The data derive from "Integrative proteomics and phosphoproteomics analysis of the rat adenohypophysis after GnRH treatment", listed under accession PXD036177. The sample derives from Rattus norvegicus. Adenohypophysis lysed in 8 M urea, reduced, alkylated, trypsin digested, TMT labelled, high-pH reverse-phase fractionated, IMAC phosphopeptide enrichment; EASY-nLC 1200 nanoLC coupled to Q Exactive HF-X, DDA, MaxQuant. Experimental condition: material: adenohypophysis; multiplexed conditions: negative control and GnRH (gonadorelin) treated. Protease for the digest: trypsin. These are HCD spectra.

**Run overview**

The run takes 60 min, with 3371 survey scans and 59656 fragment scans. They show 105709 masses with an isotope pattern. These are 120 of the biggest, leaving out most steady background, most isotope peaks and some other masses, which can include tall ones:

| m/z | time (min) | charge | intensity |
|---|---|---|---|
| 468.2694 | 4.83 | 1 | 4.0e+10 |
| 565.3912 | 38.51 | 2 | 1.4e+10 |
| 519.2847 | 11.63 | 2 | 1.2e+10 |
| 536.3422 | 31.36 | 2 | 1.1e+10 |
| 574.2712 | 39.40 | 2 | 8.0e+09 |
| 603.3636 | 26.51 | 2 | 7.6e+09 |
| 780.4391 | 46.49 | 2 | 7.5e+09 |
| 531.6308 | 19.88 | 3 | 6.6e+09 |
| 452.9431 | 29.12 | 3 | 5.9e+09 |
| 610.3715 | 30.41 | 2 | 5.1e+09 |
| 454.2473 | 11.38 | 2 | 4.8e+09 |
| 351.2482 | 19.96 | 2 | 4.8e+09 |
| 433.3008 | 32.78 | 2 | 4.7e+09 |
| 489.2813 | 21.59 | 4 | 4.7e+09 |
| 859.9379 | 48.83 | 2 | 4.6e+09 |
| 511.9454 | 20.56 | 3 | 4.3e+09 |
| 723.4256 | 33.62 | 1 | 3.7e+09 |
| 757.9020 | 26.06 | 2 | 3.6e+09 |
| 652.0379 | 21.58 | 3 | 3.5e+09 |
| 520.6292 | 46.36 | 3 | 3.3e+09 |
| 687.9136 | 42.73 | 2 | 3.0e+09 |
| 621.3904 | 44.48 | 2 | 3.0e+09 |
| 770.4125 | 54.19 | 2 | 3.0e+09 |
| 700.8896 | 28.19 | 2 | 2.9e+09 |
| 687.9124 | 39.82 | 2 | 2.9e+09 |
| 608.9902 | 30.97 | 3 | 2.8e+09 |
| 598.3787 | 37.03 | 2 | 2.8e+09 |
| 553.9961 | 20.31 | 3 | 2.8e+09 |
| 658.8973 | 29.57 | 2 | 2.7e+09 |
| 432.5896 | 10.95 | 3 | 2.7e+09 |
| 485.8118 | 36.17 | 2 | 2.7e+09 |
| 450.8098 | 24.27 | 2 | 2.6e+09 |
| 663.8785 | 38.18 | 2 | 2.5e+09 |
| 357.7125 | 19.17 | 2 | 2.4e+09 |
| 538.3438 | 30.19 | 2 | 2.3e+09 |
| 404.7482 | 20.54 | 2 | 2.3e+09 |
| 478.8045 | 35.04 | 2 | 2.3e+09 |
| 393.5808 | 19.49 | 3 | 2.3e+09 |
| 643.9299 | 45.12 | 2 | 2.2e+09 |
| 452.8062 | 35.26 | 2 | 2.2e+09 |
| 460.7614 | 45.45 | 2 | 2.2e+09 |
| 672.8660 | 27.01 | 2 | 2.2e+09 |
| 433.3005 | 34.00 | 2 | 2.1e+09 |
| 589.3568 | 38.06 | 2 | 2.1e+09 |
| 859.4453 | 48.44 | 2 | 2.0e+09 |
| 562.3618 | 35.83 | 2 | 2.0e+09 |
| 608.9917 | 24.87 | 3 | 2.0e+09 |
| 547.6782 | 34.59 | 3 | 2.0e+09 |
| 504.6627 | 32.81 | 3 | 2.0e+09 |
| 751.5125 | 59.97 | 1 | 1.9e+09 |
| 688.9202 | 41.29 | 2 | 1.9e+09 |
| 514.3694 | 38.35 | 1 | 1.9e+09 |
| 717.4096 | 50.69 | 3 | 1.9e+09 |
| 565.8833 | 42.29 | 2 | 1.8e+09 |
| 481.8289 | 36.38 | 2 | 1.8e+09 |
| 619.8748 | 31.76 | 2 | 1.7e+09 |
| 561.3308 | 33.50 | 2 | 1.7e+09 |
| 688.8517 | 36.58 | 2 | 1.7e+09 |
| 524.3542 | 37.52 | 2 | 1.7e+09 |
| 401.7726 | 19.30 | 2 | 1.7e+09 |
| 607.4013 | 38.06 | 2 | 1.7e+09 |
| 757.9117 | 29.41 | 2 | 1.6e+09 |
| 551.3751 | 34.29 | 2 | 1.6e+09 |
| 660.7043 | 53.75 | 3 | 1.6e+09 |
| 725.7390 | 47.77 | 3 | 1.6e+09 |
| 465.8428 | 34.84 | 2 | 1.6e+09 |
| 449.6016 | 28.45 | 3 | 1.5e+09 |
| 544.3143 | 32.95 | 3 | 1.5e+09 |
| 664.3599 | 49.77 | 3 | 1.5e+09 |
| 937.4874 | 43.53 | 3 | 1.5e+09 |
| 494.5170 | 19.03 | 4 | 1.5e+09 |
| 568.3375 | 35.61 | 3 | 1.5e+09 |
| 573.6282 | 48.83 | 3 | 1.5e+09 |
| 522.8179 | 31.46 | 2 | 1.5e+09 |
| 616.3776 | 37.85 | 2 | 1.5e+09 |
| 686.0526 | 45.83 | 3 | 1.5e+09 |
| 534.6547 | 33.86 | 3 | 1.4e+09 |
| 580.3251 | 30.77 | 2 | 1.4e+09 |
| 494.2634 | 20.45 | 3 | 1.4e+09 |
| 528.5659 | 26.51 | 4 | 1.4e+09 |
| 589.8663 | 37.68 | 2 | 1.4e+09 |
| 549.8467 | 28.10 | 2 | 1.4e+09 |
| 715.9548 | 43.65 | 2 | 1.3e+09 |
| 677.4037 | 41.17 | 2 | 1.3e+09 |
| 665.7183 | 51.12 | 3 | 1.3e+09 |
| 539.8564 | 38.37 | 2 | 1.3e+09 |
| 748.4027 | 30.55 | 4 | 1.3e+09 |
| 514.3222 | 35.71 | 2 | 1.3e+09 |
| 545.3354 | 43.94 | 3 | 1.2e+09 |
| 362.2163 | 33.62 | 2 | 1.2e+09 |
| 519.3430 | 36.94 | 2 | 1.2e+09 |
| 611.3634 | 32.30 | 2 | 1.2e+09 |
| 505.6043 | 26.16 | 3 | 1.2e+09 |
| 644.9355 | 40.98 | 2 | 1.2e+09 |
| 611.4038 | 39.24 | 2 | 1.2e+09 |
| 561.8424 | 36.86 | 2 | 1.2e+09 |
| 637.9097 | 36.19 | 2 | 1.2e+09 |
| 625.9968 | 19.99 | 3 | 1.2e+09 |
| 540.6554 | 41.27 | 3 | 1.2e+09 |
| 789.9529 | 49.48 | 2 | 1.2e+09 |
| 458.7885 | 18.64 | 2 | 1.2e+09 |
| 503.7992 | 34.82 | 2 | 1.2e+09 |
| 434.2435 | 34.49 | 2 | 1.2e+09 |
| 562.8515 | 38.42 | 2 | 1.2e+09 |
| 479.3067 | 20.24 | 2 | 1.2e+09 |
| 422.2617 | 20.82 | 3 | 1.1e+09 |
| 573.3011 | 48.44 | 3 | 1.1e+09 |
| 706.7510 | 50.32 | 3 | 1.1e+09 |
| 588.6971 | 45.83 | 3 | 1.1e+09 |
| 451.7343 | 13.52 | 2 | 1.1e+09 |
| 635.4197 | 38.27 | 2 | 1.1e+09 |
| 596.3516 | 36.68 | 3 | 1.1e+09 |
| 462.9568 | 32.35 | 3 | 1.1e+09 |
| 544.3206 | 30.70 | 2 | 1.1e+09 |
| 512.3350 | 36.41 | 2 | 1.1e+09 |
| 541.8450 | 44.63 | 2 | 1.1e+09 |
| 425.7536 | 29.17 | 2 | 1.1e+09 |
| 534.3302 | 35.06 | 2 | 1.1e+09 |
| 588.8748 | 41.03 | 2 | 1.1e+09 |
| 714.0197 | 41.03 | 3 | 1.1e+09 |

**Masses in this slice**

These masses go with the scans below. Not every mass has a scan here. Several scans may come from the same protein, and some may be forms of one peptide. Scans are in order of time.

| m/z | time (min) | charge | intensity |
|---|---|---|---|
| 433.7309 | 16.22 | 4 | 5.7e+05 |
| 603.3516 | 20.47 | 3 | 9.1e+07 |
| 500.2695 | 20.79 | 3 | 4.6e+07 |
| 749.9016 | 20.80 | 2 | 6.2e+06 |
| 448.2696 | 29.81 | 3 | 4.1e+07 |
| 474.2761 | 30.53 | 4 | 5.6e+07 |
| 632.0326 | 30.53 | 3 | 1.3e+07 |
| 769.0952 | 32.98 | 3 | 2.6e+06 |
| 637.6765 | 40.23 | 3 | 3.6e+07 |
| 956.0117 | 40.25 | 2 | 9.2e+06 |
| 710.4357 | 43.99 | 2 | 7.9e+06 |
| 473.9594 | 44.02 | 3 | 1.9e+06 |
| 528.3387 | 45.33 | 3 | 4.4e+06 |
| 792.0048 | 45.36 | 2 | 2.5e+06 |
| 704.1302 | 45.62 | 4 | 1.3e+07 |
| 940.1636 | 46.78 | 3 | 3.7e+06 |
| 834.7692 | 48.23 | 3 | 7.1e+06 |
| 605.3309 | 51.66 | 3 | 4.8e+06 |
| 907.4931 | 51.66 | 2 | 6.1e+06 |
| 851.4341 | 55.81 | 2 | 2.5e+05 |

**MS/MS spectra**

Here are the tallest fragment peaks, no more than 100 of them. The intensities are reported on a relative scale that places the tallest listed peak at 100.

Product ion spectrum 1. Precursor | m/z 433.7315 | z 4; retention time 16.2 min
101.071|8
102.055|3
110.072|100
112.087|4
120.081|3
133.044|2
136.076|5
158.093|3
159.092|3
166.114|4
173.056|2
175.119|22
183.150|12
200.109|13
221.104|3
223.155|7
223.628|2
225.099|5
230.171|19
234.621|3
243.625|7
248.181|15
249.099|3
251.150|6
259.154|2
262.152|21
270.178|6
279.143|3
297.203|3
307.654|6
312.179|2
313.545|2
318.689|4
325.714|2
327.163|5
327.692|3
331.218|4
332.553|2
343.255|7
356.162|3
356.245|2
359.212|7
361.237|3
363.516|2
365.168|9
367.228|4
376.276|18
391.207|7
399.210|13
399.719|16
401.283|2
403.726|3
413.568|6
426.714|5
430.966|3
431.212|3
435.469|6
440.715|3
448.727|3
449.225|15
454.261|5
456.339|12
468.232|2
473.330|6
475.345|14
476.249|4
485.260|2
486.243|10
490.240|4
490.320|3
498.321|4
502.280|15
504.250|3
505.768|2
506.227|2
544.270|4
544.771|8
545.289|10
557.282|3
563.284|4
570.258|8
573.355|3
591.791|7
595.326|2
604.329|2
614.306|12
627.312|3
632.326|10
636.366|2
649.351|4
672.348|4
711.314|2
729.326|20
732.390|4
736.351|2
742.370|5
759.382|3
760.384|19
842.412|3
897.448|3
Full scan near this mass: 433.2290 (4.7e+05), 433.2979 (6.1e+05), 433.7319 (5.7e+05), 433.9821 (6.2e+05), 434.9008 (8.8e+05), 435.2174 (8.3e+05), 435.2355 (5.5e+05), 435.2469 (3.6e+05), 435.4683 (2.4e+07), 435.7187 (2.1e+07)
Shortlist:
- [TMT6plex]-IIHGAGYSEEDRR (99%)
From: Guanine nucleotide-binding protein subunit alpha-15 (Gna15, O88302)
Peaks accounted for: y1 175.119, y2 331.218, y2(2+) 166.114, y3(2+) 223.628, y8(2+) 506.227, y10(2+) 570.258, b1 343.255, b2 456.339, b3(2+) 297.203, b4(2+) 325.714, y1-NH3 158.093, y4-H2O 557.282, y4-H2O(2+) 279.143, imm. E 102.055, imm. H 110.072, imm. R-NH3 112.087, imm. Y 136.076, intact tag 230.171

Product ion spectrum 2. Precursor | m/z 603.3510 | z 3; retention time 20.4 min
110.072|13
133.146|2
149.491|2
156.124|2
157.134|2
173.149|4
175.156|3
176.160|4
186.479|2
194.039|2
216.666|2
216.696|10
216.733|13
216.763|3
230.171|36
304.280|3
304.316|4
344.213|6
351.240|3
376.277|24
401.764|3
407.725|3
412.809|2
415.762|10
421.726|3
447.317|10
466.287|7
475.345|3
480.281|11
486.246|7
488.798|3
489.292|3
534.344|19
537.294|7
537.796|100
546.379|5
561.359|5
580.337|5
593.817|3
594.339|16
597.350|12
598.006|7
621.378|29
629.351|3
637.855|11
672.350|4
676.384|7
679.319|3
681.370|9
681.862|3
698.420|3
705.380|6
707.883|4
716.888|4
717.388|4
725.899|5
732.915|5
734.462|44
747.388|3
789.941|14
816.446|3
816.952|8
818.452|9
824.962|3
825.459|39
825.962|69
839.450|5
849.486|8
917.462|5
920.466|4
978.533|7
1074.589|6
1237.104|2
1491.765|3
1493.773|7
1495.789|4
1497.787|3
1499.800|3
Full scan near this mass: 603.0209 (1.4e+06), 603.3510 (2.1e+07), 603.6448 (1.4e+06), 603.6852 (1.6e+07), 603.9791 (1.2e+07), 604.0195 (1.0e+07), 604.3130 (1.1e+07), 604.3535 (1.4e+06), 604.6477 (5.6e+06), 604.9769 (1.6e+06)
Shortlist:
- [TMT6plex]-NK[TMT6plex]EEDLSSAK[TMT6plex] (99%)
From: Endoplasmic reticulum lectin (Erlec1, A6JQD3)
Peaks accounted for: y1 376.277, y2 447.317, y3 534.344, y4 621.378, y5 734.462, y6 849.486, y7 978.533, y9(2+) 732.915, b1 344.213, b2(2+) 351.240, b3(2+) 415.762, b4(2+) 480.281, b5 1074.589, b5(2+) 537.796, b6(2+) 594.339, b7(2+) 637.855, b8(2+) 681.370, b9(2+) 716.888, b9-H2O(2+) 707.883, precursor-H2O(3+) 597.350, intact tag 230.171, b9(2+) 13C 717.388
Apparently also in the isolation window: [TMT6plex]-C[Carbamidomethyl]LTTHEYDGQK[TMT6plex], 3+, precursor 603.98. Ions: y3 561.359, y4 676.384, b4 705.380, y5 839.450

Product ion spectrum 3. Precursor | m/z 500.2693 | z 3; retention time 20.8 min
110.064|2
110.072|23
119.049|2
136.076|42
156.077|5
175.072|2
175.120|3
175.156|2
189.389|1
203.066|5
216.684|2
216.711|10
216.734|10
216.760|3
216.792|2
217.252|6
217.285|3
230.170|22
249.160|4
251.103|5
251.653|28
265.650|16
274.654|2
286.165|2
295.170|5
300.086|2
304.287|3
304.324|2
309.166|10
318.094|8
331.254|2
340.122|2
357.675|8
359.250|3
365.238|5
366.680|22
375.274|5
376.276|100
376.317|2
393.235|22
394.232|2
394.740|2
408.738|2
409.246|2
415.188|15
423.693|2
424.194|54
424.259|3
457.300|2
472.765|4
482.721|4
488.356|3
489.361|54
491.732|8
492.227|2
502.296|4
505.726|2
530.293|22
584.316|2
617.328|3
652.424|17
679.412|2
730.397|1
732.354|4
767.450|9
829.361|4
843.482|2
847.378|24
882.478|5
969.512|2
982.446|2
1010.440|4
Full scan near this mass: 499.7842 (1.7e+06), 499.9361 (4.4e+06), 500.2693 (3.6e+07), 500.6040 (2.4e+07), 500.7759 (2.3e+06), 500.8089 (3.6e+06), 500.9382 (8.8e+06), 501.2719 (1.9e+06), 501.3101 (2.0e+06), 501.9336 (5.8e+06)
Shortlist:
- [TMT6plex]-YHSDDYIK[TMT6plex] (99%)
From: Histone deacetylase 1 (Hdac1, Q4QQW4)
Peaks accounted for: y1 376.276, y2 489.361, y3 652.424, y4 767.450, y5 882.478, y6 969.512, b1 393.235, b2 530.293, b2(2+) 265.650, b3 617.328, b3(2+) 309.166, b4 732.354, b4(2+) 366.680, b5 847.378, b5(2+) 424.194, b6 1010.440, b6(2+) 505.726, y1-NH3 359.250, b4-H2O(2+) 357.675, b5-H2O(2+) 415.188, a1 365.238, a2 502.296, a6 982.446, int SD-CO 175.072, int SD 203.066, int SDD-H2O 300.086, int SDD 318.094, imm. H 110.072, imm. Y 136.076, intact tag 230.170

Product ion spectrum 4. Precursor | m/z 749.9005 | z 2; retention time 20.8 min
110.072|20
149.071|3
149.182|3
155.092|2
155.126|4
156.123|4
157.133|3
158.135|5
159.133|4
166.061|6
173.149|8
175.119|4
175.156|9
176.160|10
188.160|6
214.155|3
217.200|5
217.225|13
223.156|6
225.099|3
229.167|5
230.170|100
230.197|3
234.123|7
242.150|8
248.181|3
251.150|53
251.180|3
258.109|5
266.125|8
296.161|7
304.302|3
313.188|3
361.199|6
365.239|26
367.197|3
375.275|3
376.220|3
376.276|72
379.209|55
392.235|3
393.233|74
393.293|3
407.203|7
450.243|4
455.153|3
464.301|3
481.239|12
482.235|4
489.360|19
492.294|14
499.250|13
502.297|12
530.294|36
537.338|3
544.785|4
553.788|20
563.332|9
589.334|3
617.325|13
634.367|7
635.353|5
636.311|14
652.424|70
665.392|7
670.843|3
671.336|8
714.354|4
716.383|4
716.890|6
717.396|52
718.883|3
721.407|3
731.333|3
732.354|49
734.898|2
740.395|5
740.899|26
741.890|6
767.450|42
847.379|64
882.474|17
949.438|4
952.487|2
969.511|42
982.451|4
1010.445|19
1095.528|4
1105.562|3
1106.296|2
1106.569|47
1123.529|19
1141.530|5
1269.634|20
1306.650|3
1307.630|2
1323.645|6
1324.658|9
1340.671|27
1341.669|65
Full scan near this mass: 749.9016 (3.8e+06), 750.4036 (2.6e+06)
Same neutral mass as scan 3, in a different charge state and at about the same time. Recurring here: scan 3's b5, b6, y1, y2, y3, y4, y5 and y6.
Shortlist:
- [TMT6plex]-YHSDDYIK[TMT6plex] (99%)
From: Histone deacetylase 1 (Hdac1, Q4QQW4)
Peaks accounted for: y1 376.276, y2 489.360, y3 652.424, y4 767.450, y5 882.474, y6 969.511, y7 1106.569, y7(2+) 553.788, b1 393.233, b2 530.294, b3 617.325, b4 732.354, b5 847.379, b6 1010.445, b7 1123.529, y6-NH3 952.487, y7-H2O(2+) 544.785, a1 365.239, a2 502.297, a3 589.334, a6 982.451, a7 1095.528, precursor-H2O(2+) 740.899, int HS 225.099, int HSDD 455.153, imm. H 110.072, intact tag 230.170

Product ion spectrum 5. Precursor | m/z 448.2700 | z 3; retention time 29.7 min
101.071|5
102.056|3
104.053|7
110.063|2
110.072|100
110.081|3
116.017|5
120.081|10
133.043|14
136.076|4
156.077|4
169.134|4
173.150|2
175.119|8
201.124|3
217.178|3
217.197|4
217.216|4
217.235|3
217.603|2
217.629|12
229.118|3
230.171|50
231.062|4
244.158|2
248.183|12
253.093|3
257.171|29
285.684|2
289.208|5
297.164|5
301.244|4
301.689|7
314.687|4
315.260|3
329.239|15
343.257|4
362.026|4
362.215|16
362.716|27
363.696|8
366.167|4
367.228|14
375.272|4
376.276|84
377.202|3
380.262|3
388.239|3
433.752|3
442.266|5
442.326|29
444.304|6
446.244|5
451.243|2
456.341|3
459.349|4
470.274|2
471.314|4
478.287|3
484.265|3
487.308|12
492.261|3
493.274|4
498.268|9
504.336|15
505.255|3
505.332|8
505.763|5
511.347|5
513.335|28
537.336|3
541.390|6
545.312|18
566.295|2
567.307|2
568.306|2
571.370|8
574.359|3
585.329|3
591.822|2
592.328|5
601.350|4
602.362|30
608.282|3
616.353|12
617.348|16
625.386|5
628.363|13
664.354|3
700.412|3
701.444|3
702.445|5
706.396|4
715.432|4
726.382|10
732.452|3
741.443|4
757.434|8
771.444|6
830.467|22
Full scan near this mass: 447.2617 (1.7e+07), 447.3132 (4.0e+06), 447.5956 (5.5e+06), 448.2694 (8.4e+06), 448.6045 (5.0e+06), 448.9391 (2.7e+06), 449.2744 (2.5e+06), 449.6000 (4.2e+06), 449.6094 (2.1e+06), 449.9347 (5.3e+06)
Shortlist:
- [TMT6plex]-VIC[Carbamidomethyl]LDHK[TMT6plex] (99%)
From: Sentrin-specific protease 7 (Senp7, D3ZF42)
Peaks accounted for: y1 376.276, y2 513.335, y2(2+) 257.171, y3 628.363, y3(2+) 314.687, y4 741.443, y5(2+) 451.243, b1 329.239, b2 442.326, b4 715.432, b5 830.467, b6(2+) 484.265, y4-NH3(2+) 362.716, a1 301.244, a3 574.359, precursor-H2O(3+) 442.266, int LD-CO 201.124, int LD 229.118, int DH 253.093, imm. H 110.072, imm. C(cam) 133.043, intact tag 230.171

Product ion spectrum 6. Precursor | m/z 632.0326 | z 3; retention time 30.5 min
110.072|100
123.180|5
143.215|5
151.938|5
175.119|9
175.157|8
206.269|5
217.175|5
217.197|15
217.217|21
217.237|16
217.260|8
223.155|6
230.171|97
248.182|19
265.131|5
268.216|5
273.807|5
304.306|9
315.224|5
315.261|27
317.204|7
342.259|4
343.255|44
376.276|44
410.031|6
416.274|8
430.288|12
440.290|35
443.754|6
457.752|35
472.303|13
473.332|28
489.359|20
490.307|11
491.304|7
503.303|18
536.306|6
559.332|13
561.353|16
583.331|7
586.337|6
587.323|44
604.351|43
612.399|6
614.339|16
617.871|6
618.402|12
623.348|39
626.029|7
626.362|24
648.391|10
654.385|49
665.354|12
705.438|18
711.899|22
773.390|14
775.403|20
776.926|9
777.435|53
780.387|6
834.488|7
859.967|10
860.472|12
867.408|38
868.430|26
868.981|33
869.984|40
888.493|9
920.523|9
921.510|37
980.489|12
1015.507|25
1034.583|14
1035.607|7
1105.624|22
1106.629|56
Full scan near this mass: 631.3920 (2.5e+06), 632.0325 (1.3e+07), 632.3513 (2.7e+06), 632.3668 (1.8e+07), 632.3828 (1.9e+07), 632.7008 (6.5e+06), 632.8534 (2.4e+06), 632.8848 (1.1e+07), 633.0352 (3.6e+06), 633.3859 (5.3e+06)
Shortlist:
- [TMT6plex]-LEN[Deamidated]GELEHIRPK[TMT6plex] (99%)
From: Platelet-activating factor acetylhydrolase IB subunit alpha1 (Pafah1b3, O35263)
Peaks accounted for: y1 376.276, y2 473.332, y5(2+) 440.290, y7(2+) 561.353, y9(2+) 654.385, y10(2+) 711.899, b1 343.255, b2 472.303, b3 587.323, b5 773.390, b7 1015.507, y3-NH3 612.399, a1 315.261, a3 559.332, precursor-H2O(3+) 626.029, precursor-NH3(3+) 626.362, imm. H 110.072, intact tag 230.171

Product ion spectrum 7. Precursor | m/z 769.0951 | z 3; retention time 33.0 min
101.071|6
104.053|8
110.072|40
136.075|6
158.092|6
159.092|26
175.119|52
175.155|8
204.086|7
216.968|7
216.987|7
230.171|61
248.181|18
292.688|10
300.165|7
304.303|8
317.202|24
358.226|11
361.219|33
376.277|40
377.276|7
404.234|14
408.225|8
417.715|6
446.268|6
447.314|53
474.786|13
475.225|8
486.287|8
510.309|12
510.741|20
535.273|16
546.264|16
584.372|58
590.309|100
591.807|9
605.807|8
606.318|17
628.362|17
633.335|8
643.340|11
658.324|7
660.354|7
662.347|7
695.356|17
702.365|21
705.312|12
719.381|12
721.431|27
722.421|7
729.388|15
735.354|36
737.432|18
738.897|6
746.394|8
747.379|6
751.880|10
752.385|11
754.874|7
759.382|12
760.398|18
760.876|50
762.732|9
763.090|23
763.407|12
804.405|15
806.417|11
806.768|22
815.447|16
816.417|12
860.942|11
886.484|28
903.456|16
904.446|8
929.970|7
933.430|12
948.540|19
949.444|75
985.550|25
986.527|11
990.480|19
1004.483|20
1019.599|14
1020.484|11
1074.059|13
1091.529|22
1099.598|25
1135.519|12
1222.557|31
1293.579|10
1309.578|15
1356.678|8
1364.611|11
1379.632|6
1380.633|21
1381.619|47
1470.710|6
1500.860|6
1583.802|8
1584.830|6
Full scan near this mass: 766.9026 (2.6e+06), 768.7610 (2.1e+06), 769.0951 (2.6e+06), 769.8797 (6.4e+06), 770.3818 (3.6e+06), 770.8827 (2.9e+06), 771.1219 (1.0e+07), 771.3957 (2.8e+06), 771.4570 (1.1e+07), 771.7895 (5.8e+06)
Shortlist:
- [TMT6plex]-QQTDIAVNWAGGLHHAK[TMT6plex] as its M+1 isotope (99%)
From: Histone deacetylase 1 (Hdac1, Q4QQW4)
Peaks accounted for: y1 376.277, y2 447.314, y3 584.372, y3(2+) 292.688, y4 721.431, y4(2+) 361.219, y6(2+) 446.268, y7 948.540, y7(2+) 474.786, y8 1019.599, y8(2+) 510.309, y10(2+) 660.354, b1 358.226, b2 486.287, b4 702.365, b5 815.447, b6 886.484, b7 985.550, b8 1099.598, b14(2+) 860.942, precursor-NH3(3+) 763.090, imm. Q 101.071, imm. H 110.072, imm. W 159.092, intact tag 230.171

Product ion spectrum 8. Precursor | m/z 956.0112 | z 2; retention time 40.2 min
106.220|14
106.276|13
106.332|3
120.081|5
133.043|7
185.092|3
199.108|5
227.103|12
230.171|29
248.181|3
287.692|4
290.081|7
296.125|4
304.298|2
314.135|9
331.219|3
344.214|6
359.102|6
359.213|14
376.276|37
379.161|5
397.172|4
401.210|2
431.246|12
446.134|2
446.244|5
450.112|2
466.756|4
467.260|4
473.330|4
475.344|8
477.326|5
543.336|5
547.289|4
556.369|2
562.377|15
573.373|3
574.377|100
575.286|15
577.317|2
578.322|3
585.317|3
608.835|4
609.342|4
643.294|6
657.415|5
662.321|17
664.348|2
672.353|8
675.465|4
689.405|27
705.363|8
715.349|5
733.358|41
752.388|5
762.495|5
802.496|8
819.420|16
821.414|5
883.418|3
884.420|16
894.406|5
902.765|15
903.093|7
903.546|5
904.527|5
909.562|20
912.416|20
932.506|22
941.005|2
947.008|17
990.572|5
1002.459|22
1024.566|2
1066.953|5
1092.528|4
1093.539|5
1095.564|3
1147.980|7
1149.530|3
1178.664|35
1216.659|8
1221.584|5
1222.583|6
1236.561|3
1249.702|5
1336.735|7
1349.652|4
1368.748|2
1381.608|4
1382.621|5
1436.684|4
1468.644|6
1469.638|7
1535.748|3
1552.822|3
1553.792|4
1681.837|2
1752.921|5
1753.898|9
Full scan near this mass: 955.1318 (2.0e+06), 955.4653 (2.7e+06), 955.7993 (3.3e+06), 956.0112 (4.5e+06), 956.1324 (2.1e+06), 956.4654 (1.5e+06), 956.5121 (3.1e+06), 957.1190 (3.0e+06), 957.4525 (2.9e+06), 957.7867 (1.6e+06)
Shortlist:
- [TMT6plex]-ESESAPGDFSLSVK[TMT6plex] (99%)
From: Growth factor receptor-bound protein 2 (Grb2, P62994)
Peaks accounted for: y1 376.276, y2 475.344, y3 562.377, y4 675.465, y5 762.495, y6 909.562, y9 1178.664, y10 1249.702, y11 1336.735, y13 1552.822, b1 359.213, b2 446.244, b3 575.286, b4 662.321, b5 733.358, b8 1002.459, b9 1149.530, b10 1236.561, b11 1349.652, b12 1436.684, b13 1535.748, b5-H2O 715.349, a1 331.219, a3 547.289, a5 705.363, precursor-H2O(2+) 947.008, imm. F 120.081, intact tag 230.171

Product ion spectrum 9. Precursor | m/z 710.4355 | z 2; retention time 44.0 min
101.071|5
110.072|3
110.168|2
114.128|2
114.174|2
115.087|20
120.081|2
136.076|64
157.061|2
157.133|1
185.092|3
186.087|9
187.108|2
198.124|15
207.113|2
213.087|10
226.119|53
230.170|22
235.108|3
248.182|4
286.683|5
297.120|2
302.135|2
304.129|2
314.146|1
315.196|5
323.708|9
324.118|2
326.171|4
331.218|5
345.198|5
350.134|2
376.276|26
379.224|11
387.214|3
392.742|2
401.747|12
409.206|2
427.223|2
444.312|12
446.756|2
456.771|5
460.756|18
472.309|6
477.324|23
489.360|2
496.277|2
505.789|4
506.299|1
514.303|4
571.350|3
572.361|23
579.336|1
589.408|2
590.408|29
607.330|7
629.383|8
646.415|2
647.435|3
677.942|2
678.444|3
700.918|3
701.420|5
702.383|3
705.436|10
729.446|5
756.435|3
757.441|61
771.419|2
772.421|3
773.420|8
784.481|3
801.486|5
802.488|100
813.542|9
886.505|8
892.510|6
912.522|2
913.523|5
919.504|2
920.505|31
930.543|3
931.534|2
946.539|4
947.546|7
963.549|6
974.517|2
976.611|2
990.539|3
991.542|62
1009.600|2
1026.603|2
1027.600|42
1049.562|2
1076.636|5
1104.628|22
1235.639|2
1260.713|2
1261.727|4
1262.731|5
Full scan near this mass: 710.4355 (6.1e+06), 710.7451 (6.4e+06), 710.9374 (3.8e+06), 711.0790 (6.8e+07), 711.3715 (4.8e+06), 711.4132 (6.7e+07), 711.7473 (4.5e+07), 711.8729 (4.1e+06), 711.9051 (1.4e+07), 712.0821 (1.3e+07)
Shortlist:
- [TMT6plex]-DVYPNLLK[TMT6plex] (90%)
From: Endosomal transmembrane epsin interactor 2 (Entrep2, A0ABK0LRU4)
Peaks accounted for: y1 376.276, y2 489.360, y5 813.542, y6 976.611, b1 345.198, b3 607.330, a3 579.336, imm. Y 136.076, intact tag 230.170

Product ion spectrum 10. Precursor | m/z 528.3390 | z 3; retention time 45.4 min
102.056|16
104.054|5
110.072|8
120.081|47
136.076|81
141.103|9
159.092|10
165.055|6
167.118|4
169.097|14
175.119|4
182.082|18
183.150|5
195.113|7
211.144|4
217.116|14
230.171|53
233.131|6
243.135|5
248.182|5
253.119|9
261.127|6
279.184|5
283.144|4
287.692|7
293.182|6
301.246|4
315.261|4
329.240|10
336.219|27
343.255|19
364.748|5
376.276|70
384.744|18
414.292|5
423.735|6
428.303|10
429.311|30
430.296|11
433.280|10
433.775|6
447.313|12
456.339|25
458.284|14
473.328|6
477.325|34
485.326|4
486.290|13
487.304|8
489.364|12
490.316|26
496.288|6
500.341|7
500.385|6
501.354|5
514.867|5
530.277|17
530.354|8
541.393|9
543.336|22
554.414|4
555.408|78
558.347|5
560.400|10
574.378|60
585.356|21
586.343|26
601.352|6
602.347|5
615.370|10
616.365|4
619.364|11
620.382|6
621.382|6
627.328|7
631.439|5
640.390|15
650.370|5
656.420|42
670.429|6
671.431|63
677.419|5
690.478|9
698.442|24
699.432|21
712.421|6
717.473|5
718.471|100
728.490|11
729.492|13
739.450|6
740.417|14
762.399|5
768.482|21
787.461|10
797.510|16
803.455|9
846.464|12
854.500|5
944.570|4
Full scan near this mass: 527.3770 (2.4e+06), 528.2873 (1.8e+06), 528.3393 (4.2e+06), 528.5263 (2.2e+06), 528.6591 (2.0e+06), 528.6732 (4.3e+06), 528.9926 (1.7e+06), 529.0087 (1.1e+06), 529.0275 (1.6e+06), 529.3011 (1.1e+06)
Shortlist:
- [TMT6plex]-LIVYPPPPTK[TMT6plex] (99%)
From: Sentrin-specific protease 7 (Senp7, D3ZF42)
Peaks accounted for: y1 376.276, y2 477.325, y3 574.378, y3(2+) 287.692, y4 671.431, y4(2+) 336.219, y5 768.482, y5(2+) 384.744, b1 343.255, b2 456.339, b3 555.408, b4 718.471, b5-H2O 797.510, a1 315.261, a4 690.478, int PP-CO 167.118, int PP 195.113, imm. Y 136.076, intact tag 230.171

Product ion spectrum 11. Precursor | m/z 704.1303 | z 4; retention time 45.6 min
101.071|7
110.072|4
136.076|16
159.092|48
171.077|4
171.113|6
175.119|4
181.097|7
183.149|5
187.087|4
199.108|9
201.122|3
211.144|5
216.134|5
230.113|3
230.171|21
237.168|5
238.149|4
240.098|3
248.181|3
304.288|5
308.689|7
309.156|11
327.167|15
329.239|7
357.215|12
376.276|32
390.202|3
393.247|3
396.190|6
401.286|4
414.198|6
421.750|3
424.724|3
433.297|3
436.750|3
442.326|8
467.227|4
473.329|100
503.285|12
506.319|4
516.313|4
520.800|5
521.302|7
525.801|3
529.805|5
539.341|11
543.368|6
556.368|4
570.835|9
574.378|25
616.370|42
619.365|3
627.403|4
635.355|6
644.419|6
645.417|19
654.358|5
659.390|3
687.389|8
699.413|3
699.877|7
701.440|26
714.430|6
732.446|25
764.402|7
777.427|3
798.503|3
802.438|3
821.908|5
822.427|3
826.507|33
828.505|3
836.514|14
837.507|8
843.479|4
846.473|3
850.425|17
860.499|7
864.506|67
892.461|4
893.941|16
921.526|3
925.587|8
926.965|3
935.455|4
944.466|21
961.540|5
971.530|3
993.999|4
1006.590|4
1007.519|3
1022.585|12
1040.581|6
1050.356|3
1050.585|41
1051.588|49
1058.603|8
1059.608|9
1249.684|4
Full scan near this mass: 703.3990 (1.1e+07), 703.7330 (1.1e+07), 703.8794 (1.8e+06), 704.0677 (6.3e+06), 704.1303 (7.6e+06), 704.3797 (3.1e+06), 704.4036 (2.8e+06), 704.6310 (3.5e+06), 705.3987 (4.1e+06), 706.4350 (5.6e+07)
Shortlist:
- [TMT6plex]-C[Carbamidomethyl]ILPLVTSGDEEEEK[TMT6plex]DYK[TMT6plex] as its M+1 isotope (99%)
From: Endoplasmic reticulum lectin (Erlec1, A6JQD3)
Peaks accounted for: y1 376.276, y2 539.341, y3 654.358, y4(2+) 506.319, y5(2+) 570.835, y6(2+) 635.355, y7(2+) 699.877, y8(2+) 764.402, y9(2+) 821.908, y10(2+) 850.425, y11(2+) 893.941, y12(2+) 944.466, y13(2+) 993.999, b1 390.202, b2 503.285, b3 616.370, b5 826.507, y12-H2O(2+) 935.455, imm. Y 136.076, intact tag 230.171

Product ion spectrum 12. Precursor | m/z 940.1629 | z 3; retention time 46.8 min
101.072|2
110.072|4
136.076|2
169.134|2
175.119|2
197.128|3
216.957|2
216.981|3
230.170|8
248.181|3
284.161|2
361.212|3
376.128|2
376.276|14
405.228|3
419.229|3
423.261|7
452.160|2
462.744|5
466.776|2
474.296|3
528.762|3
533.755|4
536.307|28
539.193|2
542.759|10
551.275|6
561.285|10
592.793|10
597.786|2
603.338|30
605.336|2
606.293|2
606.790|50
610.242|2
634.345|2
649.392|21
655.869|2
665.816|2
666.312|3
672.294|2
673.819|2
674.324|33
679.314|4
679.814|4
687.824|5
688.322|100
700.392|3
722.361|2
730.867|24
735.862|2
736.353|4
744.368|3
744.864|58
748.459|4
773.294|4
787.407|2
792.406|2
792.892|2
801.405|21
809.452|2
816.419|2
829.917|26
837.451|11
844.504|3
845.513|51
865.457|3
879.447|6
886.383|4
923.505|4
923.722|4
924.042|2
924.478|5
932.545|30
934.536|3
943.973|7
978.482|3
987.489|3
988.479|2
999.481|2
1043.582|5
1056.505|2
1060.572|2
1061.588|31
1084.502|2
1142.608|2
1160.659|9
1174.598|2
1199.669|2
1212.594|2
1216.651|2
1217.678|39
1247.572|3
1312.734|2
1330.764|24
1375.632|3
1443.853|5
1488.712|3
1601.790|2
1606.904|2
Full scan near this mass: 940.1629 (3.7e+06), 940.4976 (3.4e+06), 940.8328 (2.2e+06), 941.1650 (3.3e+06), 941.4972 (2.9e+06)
Shortlist:
- [TMT6plex]-MLEPHSC[Carbamidomethyl]QYILGVESPVIC[Carbamidomethyl]K[TMT6plex] (99%)
From: Endoplasmic reticulum lectin (Erlec1, A6JQD3)
Peaks accounted for: y1 376.276, y2 536.307, y3 649.392, y4 748.459, y5 845.513, y5(2+) 423.261, y6 932.545, y6(2+) 466.776, y7 1061.588, y8 1160.659, y9 1217.678, y10 1330.764, y11 1443.853, y12 1606.904, b1 361.212, b2 474.296, b3 603.338, b4 700.392, b5 837.451, b5(2+) 419.229, b6 924.478, b6(2+) 462.744, b7(2+) 542.759, b8(2+) 606.790, b9 1375.632, b9(2+) 688.322, b10 1488.712, b10(2+) 744.864, b11 1601.790, b11(2+) 801.405, b12(2+) 829.917, b13(2+) 879.447, b14(2+) 943.973, b15(2+) 987.489, y7-H2O 1043.582, y9-H2O 1199.669, b7-H2O(2+) 533.755, b8-H2O(2+) 597.786, b9-H2O(2+) 679.314, b9-NH3(2+) 679.814, b10-H2O(2+) 735.862, b10-NH3(2+) 736.353, b11-H2O(2+) 792.406, b11-NH3(2+) 792.892, b15-H2O(2+) 978.482, a5 809.452, int PV-CO 169.134, int PV 197.128, int SPV 284.161, int SC[Carbamidomethyl]Q 376.128, int C[Carbamidomethyl]QY 452.160, int SC[Carbamidomethyl]QY 539.193, int PHSC[Carbamidomethyl]Q 610.242, imm. Q 101.072, imm. H 110.072, imm. Y 136.076, intact tag 230.170

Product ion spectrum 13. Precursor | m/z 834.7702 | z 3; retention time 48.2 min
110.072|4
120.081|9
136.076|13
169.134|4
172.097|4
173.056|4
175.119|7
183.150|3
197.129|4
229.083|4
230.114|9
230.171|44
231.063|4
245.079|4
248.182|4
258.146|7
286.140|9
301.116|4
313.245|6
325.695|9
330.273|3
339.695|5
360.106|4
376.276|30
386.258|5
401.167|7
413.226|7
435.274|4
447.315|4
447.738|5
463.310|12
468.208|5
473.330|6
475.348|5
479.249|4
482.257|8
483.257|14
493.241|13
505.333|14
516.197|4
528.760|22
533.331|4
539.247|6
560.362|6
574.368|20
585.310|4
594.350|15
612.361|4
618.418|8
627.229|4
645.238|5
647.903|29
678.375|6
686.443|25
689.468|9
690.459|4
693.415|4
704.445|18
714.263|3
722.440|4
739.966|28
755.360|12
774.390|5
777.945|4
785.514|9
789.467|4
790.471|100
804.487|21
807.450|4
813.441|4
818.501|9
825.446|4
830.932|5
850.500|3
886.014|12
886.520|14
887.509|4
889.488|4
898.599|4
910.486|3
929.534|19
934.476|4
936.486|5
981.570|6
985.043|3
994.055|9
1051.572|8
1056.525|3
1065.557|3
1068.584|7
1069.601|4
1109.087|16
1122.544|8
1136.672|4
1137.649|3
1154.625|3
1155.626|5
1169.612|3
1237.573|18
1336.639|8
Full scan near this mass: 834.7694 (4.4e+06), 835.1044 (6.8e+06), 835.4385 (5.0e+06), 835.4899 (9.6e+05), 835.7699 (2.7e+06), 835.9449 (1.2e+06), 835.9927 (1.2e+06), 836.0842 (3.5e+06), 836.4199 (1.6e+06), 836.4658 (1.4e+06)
Shortlist:
- DGIDDESYEAIFK[TMT6plex]PVMSK[TMT6plex] (99%)
From: Histone deacetylase 1 (Hdac1, Q4QQW4)
Peaks accounted for: y1 376.276, y2 463.310, y3 594.350, y4 693.415, y5 790.471, y6(2+) 574.368, y7(2+) 647.903, y8(2+) 704.445, y9(2+) 739.966, y10(2+) 804.487, y11(2+) 886.014, y12(2+) 929.534, y13(2+) 994.055, y14(2+) 1051.572, y15(2+) 1109.087, b2 173.056, b3 286.140, b4 401.167, b5 516.197, b6 645.238, y13-H2O(2+) 985.043, b6-H2O 627.229, b7-H2O 714.263, a3 258.146, int PV-CO 169.134, int PV 197.129, int DD 231.063, int DE 245.079, int DDE 360.106, int FK[TMT6plex] 505.333, int IFK[TMT6plex] 618.418, imm. F 120.081, imm. Y 136.076, intact tag 230.171, y11(2+) 13C 886.520

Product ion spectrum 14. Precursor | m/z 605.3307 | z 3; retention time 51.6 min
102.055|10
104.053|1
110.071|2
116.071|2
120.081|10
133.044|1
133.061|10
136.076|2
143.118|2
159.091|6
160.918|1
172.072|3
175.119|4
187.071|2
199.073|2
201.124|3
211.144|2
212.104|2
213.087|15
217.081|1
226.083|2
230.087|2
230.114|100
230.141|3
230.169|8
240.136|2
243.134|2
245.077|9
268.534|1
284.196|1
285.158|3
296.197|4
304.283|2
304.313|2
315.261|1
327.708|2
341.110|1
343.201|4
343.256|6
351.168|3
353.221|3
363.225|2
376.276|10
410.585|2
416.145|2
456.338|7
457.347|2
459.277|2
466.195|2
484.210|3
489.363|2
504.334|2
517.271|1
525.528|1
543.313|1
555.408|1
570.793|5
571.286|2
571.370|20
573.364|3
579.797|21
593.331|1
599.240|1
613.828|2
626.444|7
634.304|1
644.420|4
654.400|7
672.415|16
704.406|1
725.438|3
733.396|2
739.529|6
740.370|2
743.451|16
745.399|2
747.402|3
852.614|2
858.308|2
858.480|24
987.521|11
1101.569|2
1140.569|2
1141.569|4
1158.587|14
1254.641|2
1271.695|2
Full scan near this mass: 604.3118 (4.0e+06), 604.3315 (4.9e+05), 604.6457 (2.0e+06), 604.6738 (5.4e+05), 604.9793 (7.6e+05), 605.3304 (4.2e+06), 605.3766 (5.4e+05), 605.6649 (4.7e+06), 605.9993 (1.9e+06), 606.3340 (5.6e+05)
Shortlist:
- [TMT6plex]-ILDTADENGLLSLPN (99%)
From: Endoplasmic reticulum lectin (Erlec1, A6JQD3)
Peaks accounted for: y1 133.061, y2 230.114, y3 343.201, y5 543.313, b1 343.256, b2 456.338, b3 571.370, b4 672.415, b5 743.451, b6 858.480, b7 987.521, b8 1101.569, b9 1158.587, y2-H2O 212.104, y2-NH3 213.087, b4-H2O 654.400, b5-H2O 725.438, b9-H2O 1140.569, b9-NH3 1141.569, b10-NH3 1254.641, a1 315.261, a4 644.420, int NG 172.072, int AD 187.071, int DT-H2O 199.073, int LS 201.124, int LP 211.144, int DT 217.081, int DE 245.077, int GLL 284.196, int NGL 285.158, int DENG 416.145, imm. E 102.055, intact tag 230.169

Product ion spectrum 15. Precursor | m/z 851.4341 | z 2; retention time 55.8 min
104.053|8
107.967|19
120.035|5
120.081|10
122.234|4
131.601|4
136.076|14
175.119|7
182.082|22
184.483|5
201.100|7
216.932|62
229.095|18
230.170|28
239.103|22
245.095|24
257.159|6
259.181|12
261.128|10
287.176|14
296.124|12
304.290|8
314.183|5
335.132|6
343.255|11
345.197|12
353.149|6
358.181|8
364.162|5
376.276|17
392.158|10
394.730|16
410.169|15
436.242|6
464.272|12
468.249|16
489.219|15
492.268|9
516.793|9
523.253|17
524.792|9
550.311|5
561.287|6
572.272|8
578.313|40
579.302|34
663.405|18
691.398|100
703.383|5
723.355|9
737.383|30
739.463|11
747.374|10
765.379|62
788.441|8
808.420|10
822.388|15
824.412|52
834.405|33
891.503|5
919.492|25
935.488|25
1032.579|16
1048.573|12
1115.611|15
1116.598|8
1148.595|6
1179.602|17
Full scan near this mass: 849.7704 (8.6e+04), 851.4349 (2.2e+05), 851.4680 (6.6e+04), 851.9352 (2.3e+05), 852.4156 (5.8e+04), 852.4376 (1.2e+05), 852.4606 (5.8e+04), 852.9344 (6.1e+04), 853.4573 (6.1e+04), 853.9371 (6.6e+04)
Shortlist:
- [TMT6plex]-SFNLPM[Oxidation]LMLGGGGY (90%)
- [TMT6plex]-SFNLPMLM[Oxidation]LGGGGY (10%)
From: Histone deacetylase 1 (Hdac1, Q4QQW4)
Peaks accounted for under the best match: y1 182.082, y2 239.103, y3 296.124, y4 353.149, y5 410.169, y6 523.253, b2 464.272, b3 578.313, b4 691.398, b6 935.488, b7 1048.573, b8 1179.602, b3-NH3 561.287, b8-CH4SO 1115.611, a4 663.405, int GGGG 229.095, int LPM[Oxidation] 358.181, int PM[Oxidation]LM 489.219, imm. M 104.053, imm. F 120.081, imm. Y 136.076, intact tag 230.170

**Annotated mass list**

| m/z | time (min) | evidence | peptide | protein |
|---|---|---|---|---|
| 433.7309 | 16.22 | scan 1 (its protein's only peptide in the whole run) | [TMT6plex]-IIHGAGYSEEDRR | Gna15 (rests on one peptide) |
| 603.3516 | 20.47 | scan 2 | [TMT6plex]-NK[TMT6plex]EEDLSSAK[TMT6plex] | Erlec1 |
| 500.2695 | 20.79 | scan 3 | [TMT6plex]-YHSDDYIK[TMT6plex] | Hdac1 |
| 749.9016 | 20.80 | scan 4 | [TMT6plex]-YHSDDYIK[TMT6plex] | Hdac1 |
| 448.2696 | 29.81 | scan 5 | [TMT6plex]-VIC[Carbamidomethyl]LDHK[TMT6plex] | Senp7 |
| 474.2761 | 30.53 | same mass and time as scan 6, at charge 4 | [TMT6plex]-LEN[Deamidated]GELEHIRPK[TMT6plex] | Pafah1b3 |
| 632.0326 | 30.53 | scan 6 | [TMT6plex]-LEN[Deamidated]GELEHIRPK[TMT6plex] | Pafah1b3 |
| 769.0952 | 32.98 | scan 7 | [TMT6plex]-QQTDIAVNWAGGLHHAK[TMT6plex] as its M+1 isotope | Hdac1 |
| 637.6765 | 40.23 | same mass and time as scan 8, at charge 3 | [TMT6plex]-ESESAPGDFSLSVK[TMT6plex] | Grb2 |
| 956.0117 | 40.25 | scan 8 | [TMT6plex]-ESESAPGDFSLSVK[TMT6plex] | Grb2 |
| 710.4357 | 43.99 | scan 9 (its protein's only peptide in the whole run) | [TMT6plex]-DVYPNLLK[TMT6plex] | Entrep2 (rests on one peptide) |
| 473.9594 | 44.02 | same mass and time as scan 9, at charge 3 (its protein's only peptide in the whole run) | [TMT6plex]-DVYPNLLK[TMT6plex] | Entrep2 (rests on one peptide) |
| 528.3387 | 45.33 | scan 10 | [TMT6plex]-LIVYPPPPTK[TMT6plex] | Senp7 |
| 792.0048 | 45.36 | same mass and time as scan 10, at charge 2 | [TMT6plex]-LIVYPPPPTK[TMT6plex] | Senp7 |
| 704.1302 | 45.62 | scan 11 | [TMT6plex]-C[Carbamidomethyl]ILPLVTSGDEEEEK[TMT6plex]DYK[TMT6plex] as its M+1 isotope | Erlec1 |
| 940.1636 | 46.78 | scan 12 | [TMT6plex]-MLEPHSC[Carbamidomethyl]QYILGVESPVIC[Carbamidomethyl]K[TMT6plex] | Erlec1 |
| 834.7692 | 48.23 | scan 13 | DGIDDESYEAIFK[TMT6plex]PVMSK[TMT6plex] | Hdac1 |
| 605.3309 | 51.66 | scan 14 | [TMT6plex]-ILDTADENGLLSLPN | Erlec1 |
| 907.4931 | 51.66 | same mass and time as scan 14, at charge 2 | [TMT6plex]-ILDTADENGLLSLPN | Erlec1 |
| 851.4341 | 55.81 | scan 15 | [TMT6plex]-SFNLPM[Oxidation]LMLGGGGY (site uncertain) | Hdac1 |

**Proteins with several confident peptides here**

- Scans 2, 11, 12 and 14: 4 peptides of Endoplasmic reticulum lectin (Erlec1, A6JQD3). These scans cover residues 79-96, 290-299 and 448-482 of its 482 residues.
- Scans 3, 4, 7, 13 and 15: 4 peptides of Histone deacetylase 1 (Hdac1, Q4QQW4). These scans cover residues 67-74, 127-143, 230-247 and 290-303 of its 482 residues.
- Scans 5 and 10: 2 peptides of Sentrin-specific protease 7 (Senp7, D3ZF42). These scans cover residues 67-73 and 735-744 of its 1037 residues.